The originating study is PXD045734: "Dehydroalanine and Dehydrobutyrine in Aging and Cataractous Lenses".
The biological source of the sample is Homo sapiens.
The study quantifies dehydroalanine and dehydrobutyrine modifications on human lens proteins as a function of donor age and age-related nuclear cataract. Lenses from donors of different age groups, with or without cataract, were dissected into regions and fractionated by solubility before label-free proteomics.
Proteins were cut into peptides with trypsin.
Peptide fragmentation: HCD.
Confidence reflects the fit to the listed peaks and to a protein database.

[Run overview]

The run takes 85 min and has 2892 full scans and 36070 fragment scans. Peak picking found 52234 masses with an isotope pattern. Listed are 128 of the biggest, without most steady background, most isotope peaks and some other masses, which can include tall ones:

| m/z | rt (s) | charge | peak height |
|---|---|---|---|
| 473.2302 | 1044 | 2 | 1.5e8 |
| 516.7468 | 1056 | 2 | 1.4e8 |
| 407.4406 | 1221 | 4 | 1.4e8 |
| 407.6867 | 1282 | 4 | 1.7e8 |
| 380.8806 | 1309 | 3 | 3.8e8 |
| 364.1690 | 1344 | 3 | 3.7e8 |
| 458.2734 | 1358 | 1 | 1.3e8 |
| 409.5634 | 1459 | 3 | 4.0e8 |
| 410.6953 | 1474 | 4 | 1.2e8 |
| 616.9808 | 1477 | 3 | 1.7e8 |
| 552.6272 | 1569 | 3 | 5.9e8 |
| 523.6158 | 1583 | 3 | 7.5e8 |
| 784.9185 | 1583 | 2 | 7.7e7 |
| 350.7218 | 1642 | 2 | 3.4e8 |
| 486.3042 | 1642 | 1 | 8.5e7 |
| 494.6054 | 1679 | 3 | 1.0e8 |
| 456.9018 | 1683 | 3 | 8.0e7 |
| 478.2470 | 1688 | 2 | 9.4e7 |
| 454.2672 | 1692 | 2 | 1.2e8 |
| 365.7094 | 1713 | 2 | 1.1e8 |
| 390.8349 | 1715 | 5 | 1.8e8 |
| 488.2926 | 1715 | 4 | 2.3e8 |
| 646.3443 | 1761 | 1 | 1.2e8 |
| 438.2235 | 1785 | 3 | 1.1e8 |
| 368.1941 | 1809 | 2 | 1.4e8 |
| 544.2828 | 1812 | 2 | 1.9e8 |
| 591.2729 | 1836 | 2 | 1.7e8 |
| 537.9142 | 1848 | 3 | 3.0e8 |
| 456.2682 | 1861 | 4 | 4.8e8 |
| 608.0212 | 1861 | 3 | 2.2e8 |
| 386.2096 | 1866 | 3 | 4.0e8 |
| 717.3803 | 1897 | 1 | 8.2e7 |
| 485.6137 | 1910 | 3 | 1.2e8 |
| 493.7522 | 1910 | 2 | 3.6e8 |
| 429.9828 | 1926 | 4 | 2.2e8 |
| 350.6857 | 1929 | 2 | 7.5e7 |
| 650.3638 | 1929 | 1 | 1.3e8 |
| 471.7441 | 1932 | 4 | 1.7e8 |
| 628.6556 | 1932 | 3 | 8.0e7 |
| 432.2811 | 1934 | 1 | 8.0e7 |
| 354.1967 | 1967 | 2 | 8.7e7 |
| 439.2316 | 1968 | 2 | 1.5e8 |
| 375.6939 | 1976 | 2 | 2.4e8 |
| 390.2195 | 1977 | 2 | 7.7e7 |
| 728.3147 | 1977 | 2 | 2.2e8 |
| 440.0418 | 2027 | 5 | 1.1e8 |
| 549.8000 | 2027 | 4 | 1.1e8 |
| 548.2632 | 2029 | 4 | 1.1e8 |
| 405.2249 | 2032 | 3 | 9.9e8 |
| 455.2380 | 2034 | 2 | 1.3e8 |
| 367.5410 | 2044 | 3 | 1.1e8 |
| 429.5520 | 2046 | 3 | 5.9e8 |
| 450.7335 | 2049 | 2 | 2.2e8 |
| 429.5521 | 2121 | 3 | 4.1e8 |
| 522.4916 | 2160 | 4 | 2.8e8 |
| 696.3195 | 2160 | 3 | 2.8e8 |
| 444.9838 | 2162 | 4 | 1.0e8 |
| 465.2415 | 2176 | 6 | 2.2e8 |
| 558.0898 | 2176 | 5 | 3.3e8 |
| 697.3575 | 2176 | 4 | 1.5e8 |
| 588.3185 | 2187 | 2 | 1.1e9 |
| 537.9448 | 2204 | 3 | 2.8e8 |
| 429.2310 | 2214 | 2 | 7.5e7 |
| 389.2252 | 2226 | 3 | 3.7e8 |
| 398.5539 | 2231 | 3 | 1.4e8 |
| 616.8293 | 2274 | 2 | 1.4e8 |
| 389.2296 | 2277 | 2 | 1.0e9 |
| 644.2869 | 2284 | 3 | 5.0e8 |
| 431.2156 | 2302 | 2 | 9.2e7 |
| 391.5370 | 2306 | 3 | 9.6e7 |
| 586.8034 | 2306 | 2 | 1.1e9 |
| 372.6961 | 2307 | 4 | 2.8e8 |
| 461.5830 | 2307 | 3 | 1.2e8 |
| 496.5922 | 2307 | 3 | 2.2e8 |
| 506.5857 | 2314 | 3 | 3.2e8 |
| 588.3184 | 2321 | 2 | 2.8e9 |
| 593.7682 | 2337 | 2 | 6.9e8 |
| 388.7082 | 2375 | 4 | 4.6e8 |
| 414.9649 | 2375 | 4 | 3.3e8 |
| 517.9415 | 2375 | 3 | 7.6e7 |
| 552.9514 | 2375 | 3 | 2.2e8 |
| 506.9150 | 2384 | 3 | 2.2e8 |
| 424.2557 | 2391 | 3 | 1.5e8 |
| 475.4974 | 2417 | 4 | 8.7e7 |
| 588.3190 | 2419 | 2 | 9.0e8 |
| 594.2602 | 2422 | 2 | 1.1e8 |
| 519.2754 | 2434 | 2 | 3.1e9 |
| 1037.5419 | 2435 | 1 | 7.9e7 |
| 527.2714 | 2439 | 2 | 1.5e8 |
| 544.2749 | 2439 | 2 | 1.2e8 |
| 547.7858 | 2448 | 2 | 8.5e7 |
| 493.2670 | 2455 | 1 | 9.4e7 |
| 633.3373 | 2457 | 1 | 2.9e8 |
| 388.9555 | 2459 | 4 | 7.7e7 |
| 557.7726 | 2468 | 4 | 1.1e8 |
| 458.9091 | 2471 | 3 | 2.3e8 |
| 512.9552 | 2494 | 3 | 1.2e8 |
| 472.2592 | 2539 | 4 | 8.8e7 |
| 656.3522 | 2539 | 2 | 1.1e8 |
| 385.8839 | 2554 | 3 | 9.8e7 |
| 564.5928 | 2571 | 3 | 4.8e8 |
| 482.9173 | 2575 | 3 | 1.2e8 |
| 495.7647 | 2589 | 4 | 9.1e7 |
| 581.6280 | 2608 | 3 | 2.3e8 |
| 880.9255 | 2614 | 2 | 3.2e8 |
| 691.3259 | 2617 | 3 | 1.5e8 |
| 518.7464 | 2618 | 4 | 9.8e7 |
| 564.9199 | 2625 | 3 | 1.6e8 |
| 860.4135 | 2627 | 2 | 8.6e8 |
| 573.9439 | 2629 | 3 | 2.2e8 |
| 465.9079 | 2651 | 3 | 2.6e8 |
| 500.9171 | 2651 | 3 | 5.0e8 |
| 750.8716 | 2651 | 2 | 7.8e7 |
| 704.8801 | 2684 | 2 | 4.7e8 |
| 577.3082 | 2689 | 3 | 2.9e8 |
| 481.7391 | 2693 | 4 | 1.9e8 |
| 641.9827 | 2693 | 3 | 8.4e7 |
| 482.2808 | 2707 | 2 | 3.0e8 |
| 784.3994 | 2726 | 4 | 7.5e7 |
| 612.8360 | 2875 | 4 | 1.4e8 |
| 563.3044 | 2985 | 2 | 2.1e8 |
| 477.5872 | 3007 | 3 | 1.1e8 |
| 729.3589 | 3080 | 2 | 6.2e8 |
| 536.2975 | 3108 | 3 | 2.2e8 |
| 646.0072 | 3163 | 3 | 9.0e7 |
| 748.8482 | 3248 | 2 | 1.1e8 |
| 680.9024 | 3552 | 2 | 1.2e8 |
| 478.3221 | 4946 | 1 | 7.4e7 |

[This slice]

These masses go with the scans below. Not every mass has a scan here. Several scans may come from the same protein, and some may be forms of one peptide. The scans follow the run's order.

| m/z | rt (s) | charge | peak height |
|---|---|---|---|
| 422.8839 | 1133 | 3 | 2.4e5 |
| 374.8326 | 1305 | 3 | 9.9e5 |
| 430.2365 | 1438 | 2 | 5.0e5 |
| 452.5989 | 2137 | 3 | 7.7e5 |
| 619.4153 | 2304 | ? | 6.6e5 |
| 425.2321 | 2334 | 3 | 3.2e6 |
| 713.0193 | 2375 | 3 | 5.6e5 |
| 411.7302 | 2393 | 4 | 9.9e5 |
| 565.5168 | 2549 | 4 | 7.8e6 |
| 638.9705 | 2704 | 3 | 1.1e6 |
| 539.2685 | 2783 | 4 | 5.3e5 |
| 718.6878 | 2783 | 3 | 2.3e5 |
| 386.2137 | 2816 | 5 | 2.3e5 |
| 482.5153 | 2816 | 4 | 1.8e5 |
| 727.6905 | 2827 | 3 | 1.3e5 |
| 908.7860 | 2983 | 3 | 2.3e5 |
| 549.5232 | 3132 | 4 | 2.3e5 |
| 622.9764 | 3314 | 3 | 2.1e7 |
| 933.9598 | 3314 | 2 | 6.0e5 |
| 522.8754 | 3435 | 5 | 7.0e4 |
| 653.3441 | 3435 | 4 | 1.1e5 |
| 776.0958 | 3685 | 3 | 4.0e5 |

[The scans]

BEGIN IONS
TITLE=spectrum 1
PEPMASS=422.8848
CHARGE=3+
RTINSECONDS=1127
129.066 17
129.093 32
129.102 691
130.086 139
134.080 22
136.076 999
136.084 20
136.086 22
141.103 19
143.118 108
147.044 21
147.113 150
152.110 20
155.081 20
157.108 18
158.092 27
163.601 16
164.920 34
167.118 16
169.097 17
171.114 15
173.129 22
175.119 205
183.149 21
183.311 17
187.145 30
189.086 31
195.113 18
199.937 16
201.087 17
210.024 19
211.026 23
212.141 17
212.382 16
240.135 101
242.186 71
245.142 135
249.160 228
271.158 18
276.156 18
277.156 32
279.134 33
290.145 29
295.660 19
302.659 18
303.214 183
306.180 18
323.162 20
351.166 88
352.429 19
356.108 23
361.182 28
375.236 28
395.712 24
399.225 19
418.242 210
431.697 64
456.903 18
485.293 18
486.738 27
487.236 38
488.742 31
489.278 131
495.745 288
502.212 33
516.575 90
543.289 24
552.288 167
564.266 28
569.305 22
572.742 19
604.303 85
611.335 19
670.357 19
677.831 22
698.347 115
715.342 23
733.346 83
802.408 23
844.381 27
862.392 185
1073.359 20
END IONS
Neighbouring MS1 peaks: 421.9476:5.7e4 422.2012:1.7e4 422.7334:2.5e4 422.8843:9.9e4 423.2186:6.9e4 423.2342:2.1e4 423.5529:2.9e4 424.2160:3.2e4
Putative peptide: YLKEEDAN[+0.9840]RK (prob. 0.99)
Peak assignments: 136.076 is Y immonium | 129.102 is y(1)-H2O+ | 495.745 is y(8)++ | 249.160 is a(2)+ | 418.242 is y(3)+ | 862.392 is y(7)+ | 303.214 is y(2)+ | 552.288 is y(9)++ | 147.113 is y(1)+ | 130.086 is y(1)-NH3+ | 245.142 is y(4)++ | 489.278 is y(4)+ | 604.303 is y(5)+ | 733.346 is y(6)+ | 242.186 is LK internal | 431.697 is y(7)++ | 487.236 is y(8)-NH3++ | 502.212 is KEED internal | 277.156 is b(2)+ | 844.381 is y(7)-H2O+ | 486.738 is y(8)-H2O++ | 543.289 is y(9)-H2O++ | 715.342 is y(6)-H2O+ | 323.162 is b(5)-H2O++ | 152.110 is y(2)++ | 302.659 is y(5)++

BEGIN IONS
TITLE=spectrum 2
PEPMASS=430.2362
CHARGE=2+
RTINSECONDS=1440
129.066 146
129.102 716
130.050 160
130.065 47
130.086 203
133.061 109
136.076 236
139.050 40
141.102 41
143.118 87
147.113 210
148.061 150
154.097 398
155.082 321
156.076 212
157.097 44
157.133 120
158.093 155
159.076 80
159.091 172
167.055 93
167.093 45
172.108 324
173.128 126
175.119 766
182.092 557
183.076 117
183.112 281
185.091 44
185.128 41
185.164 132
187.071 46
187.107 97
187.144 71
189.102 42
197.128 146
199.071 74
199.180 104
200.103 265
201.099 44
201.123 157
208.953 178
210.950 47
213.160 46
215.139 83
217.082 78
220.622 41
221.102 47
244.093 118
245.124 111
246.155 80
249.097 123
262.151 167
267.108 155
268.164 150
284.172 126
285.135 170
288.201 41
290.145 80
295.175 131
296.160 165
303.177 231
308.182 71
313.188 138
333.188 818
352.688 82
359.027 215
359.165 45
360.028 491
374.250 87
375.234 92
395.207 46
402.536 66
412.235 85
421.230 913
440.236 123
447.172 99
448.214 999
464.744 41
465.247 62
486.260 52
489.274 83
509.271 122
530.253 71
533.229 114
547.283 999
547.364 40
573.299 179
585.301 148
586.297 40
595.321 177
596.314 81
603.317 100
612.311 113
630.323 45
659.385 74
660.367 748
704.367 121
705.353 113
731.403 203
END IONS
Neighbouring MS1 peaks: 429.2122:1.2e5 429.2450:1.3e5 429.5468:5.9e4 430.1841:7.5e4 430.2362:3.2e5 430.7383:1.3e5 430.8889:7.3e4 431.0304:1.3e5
Putative peptide: QAIVN[+0.9840]ASR (prob. 0.99)
Peak assignments: 448.214 is y(4)+ | 547.283 is y(5)+ | 421.230 is prec-H2O++ | 333.188 is y(3)+ | 175.119 is y(1)+ | 660.367 is y(6)+ | 182.092 is b(2)-H2O+ | 172.108 is a(2)+ | 200.103 is b(2)+ | 731.403 is y(7)+ | 262.151 is y(2)+ | 296.160 is b(3)-NH3+ | 158.093 is y(1)-NH3+ | 313.188 is b(3)+ | 185.164 is IV-CO internal | 295.175 is b(3)-H2O+ | 509.271 is b(5)-H2O+ | 157.133 is AI-CO internal | 183.076 is b(2)-NH3+ | 245.124 is y(2)-NH3+ | 159.076 is AS internal | 530.253 is y(5)-NH3+ | 213.160 is IV internal | 187.071 is N[+0.9840]A internal | 185.128 is AI internal

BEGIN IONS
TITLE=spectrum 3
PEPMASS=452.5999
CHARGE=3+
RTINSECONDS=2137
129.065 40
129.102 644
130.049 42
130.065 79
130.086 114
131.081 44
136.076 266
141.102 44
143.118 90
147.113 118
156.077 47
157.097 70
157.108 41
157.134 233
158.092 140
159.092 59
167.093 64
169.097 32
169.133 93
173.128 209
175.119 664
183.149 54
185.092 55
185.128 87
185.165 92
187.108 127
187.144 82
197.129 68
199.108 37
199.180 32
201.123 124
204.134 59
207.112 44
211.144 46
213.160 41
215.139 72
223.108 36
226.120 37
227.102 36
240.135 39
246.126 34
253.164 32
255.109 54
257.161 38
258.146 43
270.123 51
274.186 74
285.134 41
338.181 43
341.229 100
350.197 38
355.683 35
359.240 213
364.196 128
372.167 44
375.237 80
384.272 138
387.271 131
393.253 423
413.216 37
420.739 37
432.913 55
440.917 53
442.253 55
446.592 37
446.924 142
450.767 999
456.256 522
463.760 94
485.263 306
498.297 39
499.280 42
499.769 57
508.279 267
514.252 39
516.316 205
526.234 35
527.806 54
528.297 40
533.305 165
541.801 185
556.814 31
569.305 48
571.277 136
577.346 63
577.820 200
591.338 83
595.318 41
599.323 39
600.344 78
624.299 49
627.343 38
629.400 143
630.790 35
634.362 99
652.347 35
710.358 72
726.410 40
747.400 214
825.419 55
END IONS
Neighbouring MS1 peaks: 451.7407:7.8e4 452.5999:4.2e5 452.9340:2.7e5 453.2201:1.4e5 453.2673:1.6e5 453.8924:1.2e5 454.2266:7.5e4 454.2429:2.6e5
Putative peptide: ALRDN[+0.9840]RIELVR (prob. 0.99)
Peak assignments: 450.767 is y(7)++ | 175.119 is y(1)+ | 456.256 is b(4)+ | 393.253 is y(6)++ | 485.263 is b(8)++ | 508.279 is y(8)++ | 157.134 is a(2)+ | 516.316 is y(4)+ | 577.820 is y(9)-NH3++ | 541.801 is b(9)++ | 629.400 is y(5)+ | 446.924 is prec-NH3+++ | 158.092 is y(1)-NH3+ | 387.271 is y(3)+ | 364.196 is b(6)++ | 341.229 is b(3)+ | 634.362 is y(10)-NH3++ | 185.165 is LV-CO internal | 185.128 is b(2)+ | 591.338 is b(10)++ | 274.186 is y(2)+ | 710.358 is b(6)-NH3+ | 499.769 is y(8)-NH3++ | 442.253 is y(7)-NH3++ | 213.160 is LV internal | 157.108 is y(1)-H2O+ | 257.161 is y(2)-NH3+ | 420.739 is b(7)++ | 446.592 is prec-H2O+++ | 355.683 is b(6)-NH3++

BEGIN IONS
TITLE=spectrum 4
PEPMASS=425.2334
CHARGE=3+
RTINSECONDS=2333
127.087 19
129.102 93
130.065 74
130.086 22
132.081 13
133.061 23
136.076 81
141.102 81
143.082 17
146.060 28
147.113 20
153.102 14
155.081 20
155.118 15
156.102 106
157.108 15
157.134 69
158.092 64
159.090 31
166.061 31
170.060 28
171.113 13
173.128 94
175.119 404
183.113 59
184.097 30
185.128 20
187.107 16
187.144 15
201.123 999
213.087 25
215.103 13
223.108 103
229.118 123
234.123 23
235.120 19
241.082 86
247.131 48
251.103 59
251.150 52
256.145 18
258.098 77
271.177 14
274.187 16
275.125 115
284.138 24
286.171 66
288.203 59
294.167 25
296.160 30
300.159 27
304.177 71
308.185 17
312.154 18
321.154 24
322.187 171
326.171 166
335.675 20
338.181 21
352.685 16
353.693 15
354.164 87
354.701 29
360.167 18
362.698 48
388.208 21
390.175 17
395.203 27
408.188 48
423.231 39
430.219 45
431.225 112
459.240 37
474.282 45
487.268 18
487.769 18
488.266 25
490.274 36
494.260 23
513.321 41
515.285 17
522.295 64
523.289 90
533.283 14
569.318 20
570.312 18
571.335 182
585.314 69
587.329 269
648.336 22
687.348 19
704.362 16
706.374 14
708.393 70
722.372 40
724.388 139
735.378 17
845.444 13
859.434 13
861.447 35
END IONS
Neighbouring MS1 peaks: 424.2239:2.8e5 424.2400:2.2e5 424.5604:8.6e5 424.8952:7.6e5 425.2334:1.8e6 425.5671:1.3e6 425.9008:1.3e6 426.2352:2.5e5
Putative peptide: DIAIHHP[+15.9949]WIR (prob. 0.55); DIAIHHPW[+15.9949]IR (prob. 0.15)
The fragments leave the site open.
Peak assignments for the leading candidate: 201.123 is a(2)+ | 175.119 is y(1)+ | 587.329 is y(4)+ | 322.187 is AIH internal | 724.388 is y(5)+ | 229.118 is b(2)+ | 275.125 is HH internal | 431.225 is y(6)++ | 523.289 is y(8)++ | 157.134 is IA-CO internal | 158.092 is y(1)-NH3+ | 288.203 is y(2)+ | 251.150 is IH internal | 362.698 is y(5)++ | 247.131 is HH-CO internal | 474.282 is y(3)+ | 861.447 is y(6)+ | 159.090 is W immonium | 300.159 is b(3)+ | 294.167 is y(4)++ | 388.208 is IHH internal | 569.318 is y(4)-H2O+ | 185.128 is IA internal | 487.769 is y(7)++ | 157.108 is y(1)-H2O+ | 271.177 is y(2)-NH3+

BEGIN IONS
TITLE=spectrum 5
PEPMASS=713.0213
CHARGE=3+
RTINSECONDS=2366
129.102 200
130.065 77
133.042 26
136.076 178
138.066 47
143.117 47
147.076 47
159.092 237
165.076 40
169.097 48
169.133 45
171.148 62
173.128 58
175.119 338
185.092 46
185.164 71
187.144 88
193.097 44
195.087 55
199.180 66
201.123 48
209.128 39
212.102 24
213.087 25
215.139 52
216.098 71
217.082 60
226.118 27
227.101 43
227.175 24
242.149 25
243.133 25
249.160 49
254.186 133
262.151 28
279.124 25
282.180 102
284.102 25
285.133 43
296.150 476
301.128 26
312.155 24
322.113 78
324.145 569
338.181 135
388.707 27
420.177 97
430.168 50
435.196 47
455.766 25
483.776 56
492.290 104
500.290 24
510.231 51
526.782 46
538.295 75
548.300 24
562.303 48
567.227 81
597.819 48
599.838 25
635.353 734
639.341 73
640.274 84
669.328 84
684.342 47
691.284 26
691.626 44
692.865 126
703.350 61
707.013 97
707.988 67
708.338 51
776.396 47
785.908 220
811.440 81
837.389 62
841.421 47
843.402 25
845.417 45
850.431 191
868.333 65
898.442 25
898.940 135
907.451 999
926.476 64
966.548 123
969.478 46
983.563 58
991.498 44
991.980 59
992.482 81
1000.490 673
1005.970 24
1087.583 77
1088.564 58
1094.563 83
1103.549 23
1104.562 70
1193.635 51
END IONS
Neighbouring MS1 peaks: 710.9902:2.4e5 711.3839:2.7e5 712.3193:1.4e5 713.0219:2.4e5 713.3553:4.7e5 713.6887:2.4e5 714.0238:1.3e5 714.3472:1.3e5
Putative peptide: HWNEWDASQPQLQSVRR (prob. 0.99)
Peak assignments: 907.451 is y(15)++ | 635.353 is y(11)++ | 1000.490 is y(16)++ | 324.145 is b(2)+ | 296.150 is a(2)+ | 175.119 is y(1)+ | 159.092 is W immonium | 785.908 is y(13)++ | 850.431 is y(14)++ | 898.940 is y(15)-NH3++ | 692.865 is y(12)++ | 966.548 is y(8)-NH3+ | 492.290 is y(8)++ | 420.177 is b(3)-H2O+ | 707.013 is prec-H2O+++ | 567.227 is b(4)+ | 992.482 is y(16)-NH3++ isotope | 216.098 is SQ internal | 868.333 is b(6)+ | 991.980 is y(16)-NH3++ | 483.776 is y(8)-NH3++ | 430.168 is WNE internal | 841.421 is y(14)-H2O++ | 226.118 is QP internal | 301.128 is WN internal | 242.149 is QL internal | 898.442 is y(15)-H2O++ | 599.838 is y(10)++ | 500.290 is y(4)-NH3+

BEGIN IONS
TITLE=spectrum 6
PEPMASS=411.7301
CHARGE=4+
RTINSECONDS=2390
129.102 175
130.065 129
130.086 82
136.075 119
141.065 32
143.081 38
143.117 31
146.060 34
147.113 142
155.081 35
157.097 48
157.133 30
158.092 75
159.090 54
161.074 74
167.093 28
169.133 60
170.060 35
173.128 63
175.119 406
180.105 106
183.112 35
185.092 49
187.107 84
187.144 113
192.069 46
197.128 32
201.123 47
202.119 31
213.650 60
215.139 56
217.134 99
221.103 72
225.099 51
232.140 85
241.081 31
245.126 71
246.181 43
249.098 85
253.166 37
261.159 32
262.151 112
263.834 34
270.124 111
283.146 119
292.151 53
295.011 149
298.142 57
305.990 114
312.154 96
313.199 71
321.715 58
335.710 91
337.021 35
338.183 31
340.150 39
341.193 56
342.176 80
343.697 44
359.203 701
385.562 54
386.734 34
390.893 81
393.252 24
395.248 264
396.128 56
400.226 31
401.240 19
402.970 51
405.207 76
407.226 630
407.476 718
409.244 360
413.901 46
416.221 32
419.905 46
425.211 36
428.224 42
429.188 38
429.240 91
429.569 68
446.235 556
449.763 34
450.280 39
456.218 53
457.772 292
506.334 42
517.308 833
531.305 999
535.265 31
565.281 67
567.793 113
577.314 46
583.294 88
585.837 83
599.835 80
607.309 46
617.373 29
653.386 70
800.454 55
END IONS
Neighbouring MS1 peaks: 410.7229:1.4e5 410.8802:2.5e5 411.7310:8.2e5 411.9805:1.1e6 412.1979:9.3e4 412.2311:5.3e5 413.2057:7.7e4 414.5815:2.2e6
Putative peptide: IRRPFFPFHSPSR (prob. 0.99)
Peak assignments: 531.305 is b(8)++ | 407.476 is prec-H2O++++ isotope | 359.203 is y(3)+ | 407.226 is prec-H2O++++ | 446.235 is y(4)+ | 175.119 is y(1)+ | 409.244 is b(6)++ | 457.772 is b(7)++ | 283.146 is y(5)-H2O++ | 262.151 is y(2)+ | 180.105 is y(3)++ | 429.240 is b(10)+++ | 335.710 is b(5)++ | 583.294 is y(5)+ | 342.176 is y(3)-NH3+ | 599.835 is b(9)++ | 405.207 is y(7)-H2O++ | 158.092 is y(1)-NH3+ | 245.126 is y(2)-NH3+ | 653.386 is b(5)-NH3+ | 565.281 is y(5)-H2O+ | 213.650 is b(3)++ | 341.193 is y(3)-H2O+ | 800.454 is b(6)-NH3+ | 292.151 is y(5)++ | 225.099 is HS internal | 185.092 is SP internal | 157.097 is SP-CO internal | 428.224 is y(4)-H2O+ | 253.166 is b(2)-NH3+ | 400.226 is b(9)+++

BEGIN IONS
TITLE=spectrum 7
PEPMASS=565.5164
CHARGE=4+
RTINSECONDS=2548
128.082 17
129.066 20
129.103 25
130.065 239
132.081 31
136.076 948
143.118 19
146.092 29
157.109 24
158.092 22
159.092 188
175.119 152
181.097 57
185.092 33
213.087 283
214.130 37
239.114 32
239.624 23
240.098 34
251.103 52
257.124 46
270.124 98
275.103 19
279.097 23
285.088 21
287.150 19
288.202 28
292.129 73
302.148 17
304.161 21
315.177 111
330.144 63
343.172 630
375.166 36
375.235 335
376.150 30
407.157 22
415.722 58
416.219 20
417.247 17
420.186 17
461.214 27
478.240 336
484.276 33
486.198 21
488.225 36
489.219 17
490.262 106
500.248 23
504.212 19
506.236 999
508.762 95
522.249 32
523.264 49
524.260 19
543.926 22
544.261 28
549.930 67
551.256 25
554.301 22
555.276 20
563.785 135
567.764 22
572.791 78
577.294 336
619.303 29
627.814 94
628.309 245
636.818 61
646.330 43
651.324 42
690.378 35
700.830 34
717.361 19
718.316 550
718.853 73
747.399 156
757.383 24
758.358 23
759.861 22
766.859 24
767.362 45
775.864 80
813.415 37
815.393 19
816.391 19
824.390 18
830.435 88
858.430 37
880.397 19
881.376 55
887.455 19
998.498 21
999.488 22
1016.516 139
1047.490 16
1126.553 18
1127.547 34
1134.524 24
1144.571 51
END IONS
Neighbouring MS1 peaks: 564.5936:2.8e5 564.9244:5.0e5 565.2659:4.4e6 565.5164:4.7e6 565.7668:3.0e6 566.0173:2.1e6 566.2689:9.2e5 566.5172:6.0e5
Putative peptide: no peptide assigned

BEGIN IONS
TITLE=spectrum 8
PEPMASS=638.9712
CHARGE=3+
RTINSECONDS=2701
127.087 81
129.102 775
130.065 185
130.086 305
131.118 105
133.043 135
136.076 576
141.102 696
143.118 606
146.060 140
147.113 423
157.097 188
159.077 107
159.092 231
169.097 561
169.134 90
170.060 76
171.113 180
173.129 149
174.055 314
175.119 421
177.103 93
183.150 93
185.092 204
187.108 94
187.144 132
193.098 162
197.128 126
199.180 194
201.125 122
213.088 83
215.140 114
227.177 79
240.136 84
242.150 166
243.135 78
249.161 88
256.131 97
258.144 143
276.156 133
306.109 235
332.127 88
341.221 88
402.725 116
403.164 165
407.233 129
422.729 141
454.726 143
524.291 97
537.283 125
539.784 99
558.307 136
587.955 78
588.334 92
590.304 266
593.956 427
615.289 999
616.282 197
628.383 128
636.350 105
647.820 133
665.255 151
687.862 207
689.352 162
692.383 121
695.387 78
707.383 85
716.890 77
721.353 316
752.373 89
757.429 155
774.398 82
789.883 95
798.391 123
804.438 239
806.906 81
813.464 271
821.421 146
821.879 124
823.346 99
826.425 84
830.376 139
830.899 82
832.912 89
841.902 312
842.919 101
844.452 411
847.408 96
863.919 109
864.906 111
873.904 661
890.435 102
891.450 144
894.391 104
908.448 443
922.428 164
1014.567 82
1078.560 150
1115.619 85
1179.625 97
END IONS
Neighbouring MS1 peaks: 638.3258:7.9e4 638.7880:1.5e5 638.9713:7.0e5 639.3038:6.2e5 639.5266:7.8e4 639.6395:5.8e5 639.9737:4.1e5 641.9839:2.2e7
Putative peptide: APSW[+31.9898]FDTGLSEM[+15.9949]RLEK (prob. 0.90)
Peak assignments: 615.289 is y(15)+++ | 129.102 is y(1)-H2O+ | 141.102 is a(2)+ | 873.904 is y(14)++ | 169.097 is b(2)+ | 908.448 is y(7)+ | 147.113 is y(1)+ | 844.452 is y(7)-CH4SO+ | 721.353 is y(12)++ | 841.902 is y(14)-CH4SO++ | 130.086 is y(1)-NH3+ | 590.304 is y(10)++ | 159.092 is W immonium | 403.164 is PSW[+31.9898] internal | 922.428 is y(15)++ | 689.352 is y(12)-CH4SO++ | 665.255 is PSW[+31.9898]FD internal | 1078.560 is y(9)+ | 821.421 is y(6)+ | 258.144 is y(2)-H2O+ | 454.726 is y(7)++ | 422.729 is y(7)-CH4SO++ | 830.376 is y(13)++ | 558.307 is y(10)-CH4SO++ | 647.820 is y(11)++ | 276.156 is y(2)+ | 821.879 is y(13)-NH3++ | 798.391 is y(13)-CH4SO++ | 692.383 is y(5)+ | 864.906 is y(14)-H2O++ | 890.435 is y(7)-H2O+ | 539.784 is y(9)++ | 1179.625 is y(10)+ | 256.131 is b(3)+

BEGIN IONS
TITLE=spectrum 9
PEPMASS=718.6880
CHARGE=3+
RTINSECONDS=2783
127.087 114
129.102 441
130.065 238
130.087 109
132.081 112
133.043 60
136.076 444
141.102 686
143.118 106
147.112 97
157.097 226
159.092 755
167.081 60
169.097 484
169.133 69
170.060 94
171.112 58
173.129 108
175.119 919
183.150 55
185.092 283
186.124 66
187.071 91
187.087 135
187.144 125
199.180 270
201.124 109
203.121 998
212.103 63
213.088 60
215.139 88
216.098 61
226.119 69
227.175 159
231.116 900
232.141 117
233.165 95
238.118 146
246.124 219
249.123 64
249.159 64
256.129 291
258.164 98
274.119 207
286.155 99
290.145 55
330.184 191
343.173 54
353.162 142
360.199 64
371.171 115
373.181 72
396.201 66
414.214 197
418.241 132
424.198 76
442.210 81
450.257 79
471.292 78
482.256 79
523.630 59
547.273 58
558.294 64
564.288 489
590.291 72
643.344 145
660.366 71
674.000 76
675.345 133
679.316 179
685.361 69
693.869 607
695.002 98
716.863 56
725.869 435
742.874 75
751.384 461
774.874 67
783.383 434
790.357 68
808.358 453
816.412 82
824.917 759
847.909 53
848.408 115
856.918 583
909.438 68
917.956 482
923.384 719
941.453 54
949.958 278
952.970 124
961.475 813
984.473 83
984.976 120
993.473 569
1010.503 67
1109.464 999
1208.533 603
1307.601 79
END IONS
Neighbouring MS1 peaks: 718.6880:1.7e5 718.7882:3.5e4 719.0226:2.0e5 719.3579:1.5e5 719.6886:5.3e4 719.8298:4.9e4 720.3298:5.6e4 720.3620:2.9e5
Compared with scan 8, this peptide measures about 239.15 Da heavier. The peaks in common include that scan's b(2)+ and b(3)+. Shifted by that mass, divided by the ion's charge: that scan's y(13)++ to 949.958 (y(15)++ here), y(14)++ to 993.473 (y(16)++ here), y(15)+++ to 695.002 (y(17)+++ here).
Putative peptide: APSWFDTGLSEM[+15.9949]RLEKDR (prob. 0.99)
Peak assignments: 175.119 is y(1)+ | 961.475 is y(16)-CH4SO++ | 824.917 is y(14)-CH4SO++ | 159.092 is W immonium | 141.102 is a(2)+ | 693.869 is y(12)-CH4SO++ | 856.918 is y(14)++ | 993.473 is y(16)++ | 169.097 is b(2)+ | 917.956 is y(15)-CH4SO++ | 751.384 is y(13)-CH4SO++ | 725.869 is y(12)++ | 783.383 is y(13)++ | 256.129 is b(3)+ | 949.958 is y(15)++ | 414.214 is a(4)+ | 238.118 is b(3)-H2O+ | 643.344 is y(5)-NH3+ | 353.162 is PSW-H2O internal | 675.345 is y(11)++ | 418.241 is y(3)+ | 984.976 is y(16)-H2O++ isotope | 371.171 is PSW internal | 848.408 is y(14)-NH3++ | 695.002 is y(17)+++ | 984.473 is y(16)-H2O++ | 442.210 is b(4)+ | 450.257 is y(7)-CH4SO++ | 482.256 is y(7)++ | 424.198 is b(4)-H2O+ | 590.291 is y(9)++ | 660.366 is y(5)+ | 774.874 is y(13)-NH3++ | 558.294 is y(9)-CH4SO++ | 716.863 is y(12)-H2O++ | 290.145 is y(2)+ | 847.909 is y(14)-H2O++

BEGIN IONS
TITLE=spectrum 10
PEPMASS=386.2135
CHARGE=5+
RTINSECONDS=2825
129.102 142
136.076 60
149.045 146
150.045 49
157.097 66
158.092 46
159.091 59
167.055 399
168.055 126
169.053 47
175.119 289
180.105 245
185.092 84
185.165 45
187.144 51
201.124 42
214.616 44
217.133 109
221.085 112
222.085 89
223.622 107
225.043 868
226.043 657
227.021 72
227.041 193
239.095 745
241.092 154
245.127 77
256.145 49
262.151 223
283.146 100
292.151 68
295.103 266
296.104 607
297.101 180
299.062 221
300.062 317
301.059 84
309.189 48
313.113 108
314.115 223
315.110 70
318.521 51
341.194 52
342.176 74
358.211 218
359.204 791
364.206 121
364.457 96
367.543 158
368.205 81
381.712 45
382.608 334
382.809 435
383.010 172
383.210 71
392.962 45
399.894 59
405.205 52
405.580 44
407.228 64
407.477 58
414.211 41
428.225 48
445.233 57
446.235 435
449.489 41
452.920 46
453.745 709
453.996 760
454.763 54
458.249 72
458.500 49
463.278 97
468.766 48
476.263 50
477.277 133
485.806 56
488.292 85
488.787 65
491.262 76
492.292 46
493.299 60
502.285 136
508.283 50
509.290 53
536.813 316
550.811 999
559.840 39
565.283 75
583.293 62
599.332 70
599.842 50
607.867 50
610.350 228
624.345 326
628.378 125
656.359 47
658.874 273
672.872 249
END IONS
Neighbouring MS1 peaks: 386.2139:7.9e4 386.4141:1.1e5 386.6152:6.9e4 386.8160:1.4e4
Against scan 6, this peptide measures about 283.14 Da heavier. The peaks in common include that scan's y(1)+, y(2)+, y(3)+, y(3)++, y(4)+, y(5)+ and y(5)++. Shifted by that mass, divided by the ion's charge: scan 6's b(5)++ to 477.277 (b(7)++ here), b(6)++ to 550.811 (b(8)++ here), b(7)++ to 599.332 (b(9)++ here), b(8)++ to 672.872 (b(10)++ here).
Putative peptide: PWIRRPFFPFHSPSR (prob. 0.99)
Peak assignments: 550.811 is b(8)++ | 359.204 is y(3)+ | 382.809 is prec-NH3^5 | 446.235 is y(4)+ | 382.608 is prec-H2O^5 | 175.119 is y(1)+ | 672.872 is b(10)++ | 180.105 is y(3)++ | 262.151 is y(2)+ | 383.010 is prec-NH3^5 isotope | 367.543 is b(8)+++ | 477.277 is b(7)++ | 223.622 is y(4)++ | 283.146 is y(5)-H2O++ | 245.127 is y(2)-NH3+ | 565.283 is y(5)-H2O+ | 342.176 is y(3)-NH3+ | 383.210 is prec-NH3^5 2nd isotope | 599.332 is b(9)++ | 292.151 is y(5)++ | 583.293 is y(5)+ | 159.091 is W immonium | 399.894 is b(9)+++ | 341.194 is y(3)-H2O+ | 405.205 is y(7)-H2O++ | 318.521 is b(7)+++ | 256.145 is a(2)+ | 428.225 is y(4)-H2O+ | 468.766 is b(7)-NH3++ | 158.092 is y(1)-NH3+ | 214.616 is y(4)-H2O++ | 414.211 is y(7)++

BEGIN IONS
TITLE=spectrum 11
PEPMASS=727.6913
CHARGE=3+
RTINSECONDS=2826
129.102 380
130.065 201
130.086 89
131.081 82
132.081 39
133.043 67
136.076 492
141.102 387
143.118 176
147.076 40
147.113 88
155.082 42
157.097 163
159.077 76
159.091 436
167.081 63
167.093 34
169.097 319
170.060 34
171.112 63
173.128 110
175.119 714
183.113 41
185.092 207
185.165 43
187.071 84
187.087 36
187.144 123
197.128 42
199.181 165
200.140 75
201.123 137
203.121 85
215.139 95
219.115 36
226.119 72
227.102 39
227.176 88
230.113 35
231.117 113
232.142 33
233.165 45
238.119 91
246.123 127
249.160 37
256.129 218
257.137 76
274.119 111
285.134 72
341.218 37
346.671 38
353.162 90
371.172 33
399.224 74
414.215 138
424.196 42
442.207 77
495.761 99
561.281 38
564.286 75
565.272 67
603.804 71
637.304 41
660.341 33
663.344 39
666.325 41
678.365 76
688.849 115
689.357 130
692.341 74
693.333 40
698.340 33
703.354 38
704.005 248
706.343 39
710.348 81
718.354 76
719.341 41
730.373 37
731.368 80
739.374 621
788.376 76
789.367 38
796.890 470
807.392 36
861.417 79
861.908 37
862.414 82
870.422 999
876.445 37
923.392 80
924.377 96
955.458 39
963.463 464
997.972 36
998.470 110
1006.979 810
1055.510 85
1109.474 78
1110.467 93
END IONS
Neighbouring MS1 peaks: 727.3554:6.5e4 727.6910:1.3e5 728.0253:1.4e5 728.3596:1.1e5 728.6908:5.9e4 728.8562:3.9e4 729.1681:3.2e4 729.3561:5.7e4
Compared with scan 9, the neutral mass is about 27.01 Da heavier. Shared peaks include scan 9's b(2)+, b(3)+, b(4)+ and y(1)+. Moved by the same mass, divided by the ion's charge: that scan's y(7)++ to 495.761, y(9)++ to 603.804, y(11)++ to 688.849, y(12)++ to 739.374, y(13)++ to 796.890.
Putative peptide: APSWFDTGLSEMRLEK[+43.0058]DR (prob. 0.80)
Peak assignments: 870.422 is y(14)++ | 1006.979 is y(16)++ | 175.119 is y(1)+ | 739.374 is y(12)++ | 796.890 is y(13)++ | 963.463 is y(15)++ | 159.091 is W immonium | 141.102 is a(2)+ | 169.097 is b(2)+ | 704.005 is y(17)+++ | 256.129 is b(3)+ | 185.092 is PS internal | 143.118 is GL-CO internal | 157.097 is PS-CO internal | 414.215 is a(4)+ | 201.123 is LS internal | 689.357 is y(11)++ isotope | 246.123 is SW-CO internal | 688.849 is y(11)++ | 274.119 is SW internal | 173.128 is LS-CO internal | 998.470 is y(16)-NH3++ | 495.761 is y(7)++ | 238.119 is b(3)-H2O+ | 353.162 is PSW-H2O internal | 1055.510 is y(17)++ | 131.081 is TG-CO internal | 861.417 is y(14)-H2O++ | 442.207 is b(4)+ | 788.376 is y(13)-NH3++ | 159.077 is TG internal | 603.804 is y(9)++ | 167.081 is PS-H2O internal | 171.112 is GL internal | 424.196 is b(4)-H2O+ | 183.113 is LS-H2O internal | 861.908 is y(14)-NH3++ | 730.373 is y(12)-H2O++ | 997.972 is y(16)-H2O++ | 660.341 is y(10)++ | 371.172 is PSW internal

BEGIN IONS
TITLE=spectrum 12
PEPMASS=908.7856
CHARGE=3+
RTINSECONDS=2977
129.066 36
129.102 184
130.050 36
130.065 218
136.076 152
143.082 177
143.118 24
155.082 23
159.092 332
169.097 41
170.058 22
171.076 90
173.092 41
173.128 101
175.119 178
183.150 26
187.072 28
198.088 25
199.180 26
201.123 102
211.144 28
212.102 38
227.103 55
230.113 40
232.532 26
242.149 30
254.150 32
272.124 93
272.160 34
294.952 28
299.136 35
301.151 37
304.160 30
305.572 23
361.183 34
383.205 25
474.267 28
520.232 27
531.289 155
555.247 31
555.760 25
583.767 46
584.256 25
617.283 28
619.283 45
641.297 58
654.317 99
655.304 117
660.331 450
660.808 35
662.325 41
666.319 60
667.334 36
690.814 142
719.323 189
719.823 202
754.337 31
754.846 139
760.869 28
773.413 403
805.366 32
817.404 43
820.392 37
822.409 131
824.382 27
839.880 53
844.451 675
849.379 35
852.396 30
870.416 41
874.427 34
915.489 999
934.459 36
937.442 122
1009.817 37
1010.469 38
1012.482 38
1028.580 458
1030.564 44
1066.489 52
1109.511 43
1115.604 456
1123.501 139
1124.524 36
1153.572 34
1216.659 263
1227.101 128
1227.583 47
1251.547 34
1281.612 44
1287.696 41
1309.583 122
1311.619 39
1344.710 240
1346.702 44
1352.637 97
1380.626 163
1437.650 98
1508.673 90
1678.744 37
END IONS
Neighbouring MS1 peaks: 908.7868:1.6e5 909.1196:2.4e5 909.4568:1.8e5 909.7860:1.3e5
Putative peptide: not identified

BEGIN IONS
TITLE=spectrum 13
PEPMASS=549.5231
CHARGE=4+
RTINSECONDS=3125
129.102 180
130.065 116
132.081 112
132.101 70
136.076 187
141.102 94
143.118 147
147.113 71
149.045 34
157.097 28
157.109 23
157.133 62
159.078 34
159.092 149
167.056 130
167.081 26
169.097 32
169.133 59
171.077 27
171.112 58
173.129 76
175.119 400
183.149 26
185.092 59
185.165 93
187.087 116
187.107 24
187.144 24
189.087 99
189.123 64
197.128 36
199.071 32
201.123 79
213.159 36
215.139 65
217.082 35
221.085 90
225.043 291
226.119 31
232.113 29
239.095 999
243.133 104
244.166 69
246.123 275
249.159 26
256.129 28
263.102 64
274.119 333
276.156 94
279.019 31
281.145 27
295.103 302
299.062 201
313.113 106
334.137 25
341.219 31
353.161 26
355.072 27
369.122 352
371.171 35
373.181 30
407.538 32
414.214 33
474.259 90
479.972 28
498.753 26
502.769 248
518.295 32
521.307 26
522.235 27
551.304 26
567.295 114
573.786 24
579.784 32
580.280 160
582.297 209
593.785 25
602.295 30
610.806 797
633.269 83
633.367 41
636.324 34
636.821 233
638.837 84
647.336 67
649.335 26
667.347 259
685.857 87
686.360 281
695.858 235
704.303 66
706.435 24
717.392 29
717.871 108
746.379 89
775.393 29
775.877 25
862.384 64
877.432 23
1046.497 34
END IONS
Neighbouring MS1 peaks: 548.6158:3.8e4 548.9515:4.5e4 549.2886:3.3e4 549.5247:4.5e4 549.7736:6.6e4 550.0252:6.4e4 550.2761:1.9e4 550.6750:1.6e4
Putative peptide: APSWFDTGLSEMRLEK[+57.0215]DR (prob. 0.40); APSWFDTGLSEMRLE[+57.0215]KDR (prob. 0.15); APSWFDTGLSEMRLEKD[+57.0215]R (prob. 0.10)
The fragments leave the site open.
Peak assignments for the leading candidate: 610.806 is y(9)++ | 175.119 is y(1)+ | 667.347 is y(10)++ | 502.769 is y(7)++ | 695.858 is y(11)++ | 159.092 is y(3)+++ | 567.295 is y(8)++ | 141.102 is a(2)+ | 746.379 is y(12)++ | 633.269 is PSWFD internal | 704.303 is b(6)+ | 371.171 is PSW internal | 407.538 is y(9)+++ | 169.097 is b(2)+ | 602.295 is y(9)-NH3++ | 717.392 is y(5)+ | 256.129 is b(3)+ | 353.161 is PSW-H2O internal | 877.432 is y(14)++ | 157.109 is y(1)-H2O+

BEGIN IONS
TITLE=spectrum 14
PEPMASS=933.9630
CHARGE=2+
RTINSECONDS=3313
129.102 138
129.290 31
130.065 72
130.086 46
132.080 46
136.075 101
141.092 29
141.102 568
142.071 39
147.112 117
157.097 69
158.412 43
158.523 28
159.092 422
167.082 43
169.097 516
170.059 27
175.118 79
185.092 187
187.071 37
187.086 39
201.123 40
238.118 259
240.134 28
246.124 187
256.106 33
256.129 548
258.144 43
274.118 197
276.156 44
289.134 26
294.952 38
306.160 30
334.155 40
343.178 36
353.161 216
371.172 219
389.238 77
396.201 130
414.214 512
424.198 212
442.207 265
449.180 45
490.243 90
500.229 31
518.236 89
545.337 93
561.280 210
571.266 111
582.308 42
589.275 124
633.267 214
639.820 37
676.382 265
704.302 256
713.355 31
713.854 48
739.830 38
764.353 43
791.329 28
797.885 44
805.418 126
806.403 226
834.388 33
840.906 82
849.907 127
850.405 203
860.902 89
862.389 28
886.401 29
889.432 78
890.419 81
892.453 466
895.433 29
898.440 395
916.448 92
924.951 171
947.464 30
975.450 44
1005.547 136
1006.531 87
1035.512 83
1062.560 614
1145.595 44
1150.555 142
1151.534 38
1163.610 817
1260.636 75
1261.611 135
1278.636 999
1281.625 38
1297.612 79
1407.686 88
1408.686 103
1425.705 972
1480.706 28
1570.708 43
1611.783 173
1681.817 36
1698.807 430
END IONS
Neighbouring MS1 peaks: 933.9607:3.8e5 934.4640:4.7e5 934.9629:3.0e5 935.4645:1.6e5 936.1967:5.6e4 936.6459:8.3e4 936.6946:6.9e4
Compared with scan 8, this peptide measures about 47.98 Da lighter. Shared peaks include scan 8's b(2)+, b(3)+, y(1)+ and y(2)+. Moved by the same mass, divided by the ion's charge: that scan's y(13)++ to 806.403, y(14)++ to 849.907, y(15)++ to 898.440.
Putative peptide: APSWFDTGLSEMRLEK (prob. 0.99)
Peak assignments: 1278.636 is y(11)+ | 1425.705 is y(12)+ | 1163.610 is y(10)+ | 1062.560 is y(9)+ | 141.102 is a(2)+ | 256.129 is b(3)+ | 169.097 is b(2)+ | 414.214 is a(4)+ | 892.453 is y(7)+ | 1698.807 is y(14)+ | 159.092 is W immonium | 898.440 is y(15)++ | 442.207 is b(4)+ | 676.382 is y(5)+ | 238.118 is b(3)-H2O+ | 704.302 is b(6)+ | 806.403 is y(13)++ | 371.172 is PSW internal | 353.161 is PSW-H2O internal | 633.267 is PSWFD internal | 424.198 is b(4)-H2O+ | 561.280 is a(5)+ | 850.405 is y(14)++ isotope | 274.118 is SW internal | 185.092 is PS internal | 246.124 is SW-CO internal | 1611.783 is y(13)+ | 924.951 is prec-H2O++ | 129.102 is y(1)-H2O+ | 1005.547 is y(8)+ | 1261.611 is y(11)-NH3+ | 849.907 is y(14)++ | 805.418 is y(6)+ | 589.275 is b(5)+ | 147.112 is y(1)+ | 571.266 is b(5)-H2O+ | 1408.686 is y(12)-NH3+ | 545.337 is y(4)+ | 518.236 is PSWF internal | 860.902 is b(15)++ | 1407.686 is y(12)-H2O+ | 840.906 is y(14)-H2O++ | 889.432 is y(15)-H2O++ | 389.238 is y(3)+ | 1260.636 is y(11)-H2O+ | 157.097 is PS-CO internal | 713.854 is y(12)++ isotope | 130.086 is y(1)-NH3+ | 449.180 is WFD internal | 975.450 is b(9)+ | 276.156 is y(2)+ | 797.885 is y(13)-NH3++ | 1145.595 is y(10)-H2O+ | 167.082 is PS-H2O internal | 258.144 is y(2)-H2O+ | 582.308 is y(10)++ | 201.123 is LS internal | 334.155 is WF internal | 739.830 is b(13)++ | 639.820 is y(11)++ | 256.106 is SW-H2O internal | 713.355 is y(12)++ | 306.160 is WF-CO internal | 947.464 is a(9)+

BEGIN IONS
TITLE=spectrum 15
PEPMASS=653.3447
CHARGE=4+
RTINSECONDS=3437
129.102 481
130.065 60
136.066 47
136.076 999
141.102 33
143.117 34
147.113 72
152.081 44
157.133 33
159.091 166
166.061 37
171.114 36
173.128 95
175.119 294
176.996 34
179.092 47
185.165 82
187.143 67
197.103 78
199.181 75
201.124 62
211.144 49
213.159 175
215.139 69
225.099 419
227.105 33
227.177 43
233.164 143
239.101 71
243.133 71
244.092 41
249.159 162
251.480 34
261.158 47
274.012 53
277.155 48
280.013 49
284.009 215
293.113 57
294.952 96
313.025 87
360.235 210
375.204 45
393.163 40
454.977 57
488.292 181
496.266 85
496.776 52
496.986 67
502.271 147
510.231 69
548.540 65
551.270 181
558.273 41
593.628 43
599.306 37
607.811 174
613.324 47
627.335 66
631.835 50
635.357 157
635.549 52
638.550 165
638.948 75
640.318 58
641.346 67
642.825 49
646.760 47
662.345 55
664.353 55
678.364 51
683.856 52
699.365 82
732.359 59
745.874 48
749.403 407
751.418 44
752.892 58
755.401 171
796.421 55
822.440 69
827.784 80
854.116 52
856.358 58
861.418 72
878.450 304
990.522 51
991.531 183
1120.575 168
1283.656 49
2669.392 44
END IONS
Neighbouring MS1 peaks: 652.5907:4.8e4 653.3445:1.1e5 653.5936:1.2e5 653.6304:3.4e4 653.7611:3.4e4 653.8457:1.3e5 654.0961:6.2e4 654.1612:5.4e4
Putative peptide: SHGDLGGSYKVILYELENFQGKR (prob. 0.99)
Peak assignments: 136.076 is Y immonium | 225.099 is b(2)+ | 749.403 is y(6)+ | 878.450 is y(7)+ | 175.119 is y(1)+ | 360.235 is y(3)+ | 991.531 is y(8)+ | 551.270 is b(11)++ | 488.292 is y(4)+ | 213.159 is VI internal | 607.811 is b(12)++ | 755.401 is y(12)++ | 1120.575 is y(9)+ | 249.159 is LY-CO internal | 635.357 is y(5)+ | 496.266 is y(8)++ | 185.165 is VI-CO internal | 197.103 is a(2)+ | 199.181 is IL-CO internal | 861.418 is y(7)-NH3+ | 243.133 is EL internal | 215.139 is EL-CO internal | 510.231 is b(5)+ | 856.358 is b(9)-H2O+ | 293.113 is YE internal | 664.353 is b(13)++ | 796.421 is y(13)-NH3++ | 1283.656 is y(10)+ | 277.155 is LY internal | 745.874 is b(14)++ | 375.204 is y(6)++ | 227.177 is IL internal | 244.092 is EN internal | 599.306 is b(12)-NH3++ | 171.114 is LG internal | 143.117 is LG-CO internal

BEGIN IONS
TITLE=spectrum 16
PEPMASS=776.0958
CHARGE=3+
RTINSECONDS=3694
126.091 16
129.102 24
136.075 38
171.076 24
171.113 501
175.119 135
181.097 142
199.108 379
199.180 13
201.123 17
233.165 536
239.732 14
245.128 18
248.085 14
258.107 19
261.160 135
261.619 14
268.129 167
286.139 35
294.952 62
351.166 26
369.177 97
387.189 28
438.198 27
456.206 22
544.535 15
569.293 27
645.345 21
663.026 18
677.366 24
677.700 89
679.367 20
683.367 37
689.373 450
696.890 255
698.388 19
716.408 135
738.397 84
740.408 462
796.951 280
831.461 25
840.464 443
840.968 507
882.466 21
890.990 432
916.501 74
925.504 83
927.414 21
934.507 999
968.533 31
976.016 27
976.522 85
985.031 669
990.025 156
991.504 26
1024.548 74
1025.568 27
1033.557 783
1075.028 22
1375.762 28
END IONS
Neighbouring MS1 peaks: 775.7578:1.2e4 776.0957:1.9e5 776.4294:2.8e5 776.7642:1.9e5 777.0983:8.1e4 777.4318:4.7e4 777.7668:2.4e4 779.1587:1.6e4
Putative peptide: LFPTSTSLSPFYLRPPSFLR (prob. 0.99)
Peak assignments: 934.507 is y(16)++ | 1033.557 is y(18)++ | 985.031 is y(17)++ | 233.165 is a(2)+ | 840.968 is y(14)++ isotope | 171.113 is PT-CO internal | 740.408 is y(12)++ | 689.373 is y(18)+++ | 840.464 is y(14)++ | 890.990 is y(15)++ | 199.108 is PT internal | 796.951 is y(13)++ | 696.890 is y(11)++ | 268.129 is PTS-H2O internal | 181.097 is PT-H2O internal | 175.119 is y(1)+ | 261.160 is b(2)+ | 716.408 is y(6)+ | 976.522 is y(17)-NH3++ | 738.397 is y(19)+++ | 925.504 is y(16)-H2O++ | 1024.548 is y(18)-H2O++ | 136.075 is Y immonium | 286.139 is PTS internal | 387.189 is PTST internal | 1375.762 is y(11)-NH3+ | 976.016 is y(17)-H2O++ | 831.461 is y(14)-H2O++ | 245.128 is FP internal | 201.123 is SL internal

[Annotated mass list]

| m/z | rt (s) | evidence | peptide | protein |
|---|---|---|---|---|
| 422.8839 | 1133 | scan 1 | YLKEEDAN[+0.9840]RK | CADM2 |
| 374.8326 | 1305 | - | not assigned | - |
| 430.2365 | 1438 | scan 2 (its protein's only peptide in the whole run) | QAIVN[+0.9840]ASR | CPNE3 (rests on one peptide) |
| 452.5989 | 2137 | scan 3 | ALRDN[+0.9840]RIELVR | CADM2 |
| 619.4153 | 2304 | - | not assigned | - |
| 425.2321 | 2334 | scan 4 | DIAIHHP[+15.9949]WIR (uncertain) | CRYAB, if the peptide is right |
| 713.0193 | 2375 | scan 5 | HWNEWDASQPQLQSVRR | CRYBB3 |
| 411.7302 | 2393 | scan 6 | IRRPFFPFHSPSR | CRYAB |
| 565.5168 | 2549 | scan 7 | not assigned | - |
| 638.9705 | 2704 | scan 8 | APSW[+31.9898]FDTGLSEM[+15.9949]RLEK | CRYAB |
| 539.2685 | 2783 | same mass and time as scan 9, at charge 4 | APSWFDTGLSEM[+15.9949]RLEKDR | CRYAB |
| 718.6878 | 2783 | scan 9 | APSWFDTGLSEM[+15.9949]RLEKDR | CRYAB |
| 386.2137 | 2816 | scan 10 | PWIRRPFFPFHSPSR | CRYAB |
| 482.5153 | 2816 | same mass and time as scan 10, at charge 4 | PWIRRPFFPFHSPSR | CRYAB |
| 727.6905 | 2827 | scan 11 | APSWFDTGLSEMRLEK[+43.0058]DR (uncertain) | CRYAB, if the peptide is right |
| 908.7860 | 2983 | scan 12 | not assigned | - |
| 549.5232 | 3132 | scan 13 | APSWFDTGLSEMRLEK[+57.0215]DR (only a guess) | CRYAB, if the peptide is right |
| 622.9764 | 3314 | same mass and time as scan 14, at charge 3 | APSWFDTGLSEMRLEK | CRYAB |
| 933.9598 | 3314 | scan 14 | APSWFDTGLSEMRLEK | CRYAB |
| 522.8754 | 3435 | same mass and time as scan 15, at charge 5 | SHGDLGGSYKVILYELENFQGKR | CRYBB3 |
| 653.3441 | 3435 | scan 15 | SHGDLGGSYKVILYELENFQGKR | CRYBB3 |
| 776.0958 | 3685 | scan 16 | LFPTSTSLSPFYLRPPSFLR | CRYAB |

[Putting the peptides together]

- Scans 1 and 3: 2 peptides of Cell adhesion molecule 2 (CADM2, Q8N3J6). These scans cover residues 71-81 and 171-180 of its 435 residues.
- Scans 5 and 15: 2 peptides of Beta-crystallin B3 (CRYBB3, P26998). These scans cover residues 16-38 and 180-196 of its 211 residues.
- Scans 6, 8, 9, 10, 14 and 16: 5 peptides of Alpha-crystallin B chain (CRYAB, P02511). These scans cover residues 8-22 and 37-74 of its 175 residues. Scans 4, 11 and 13 may belong here too.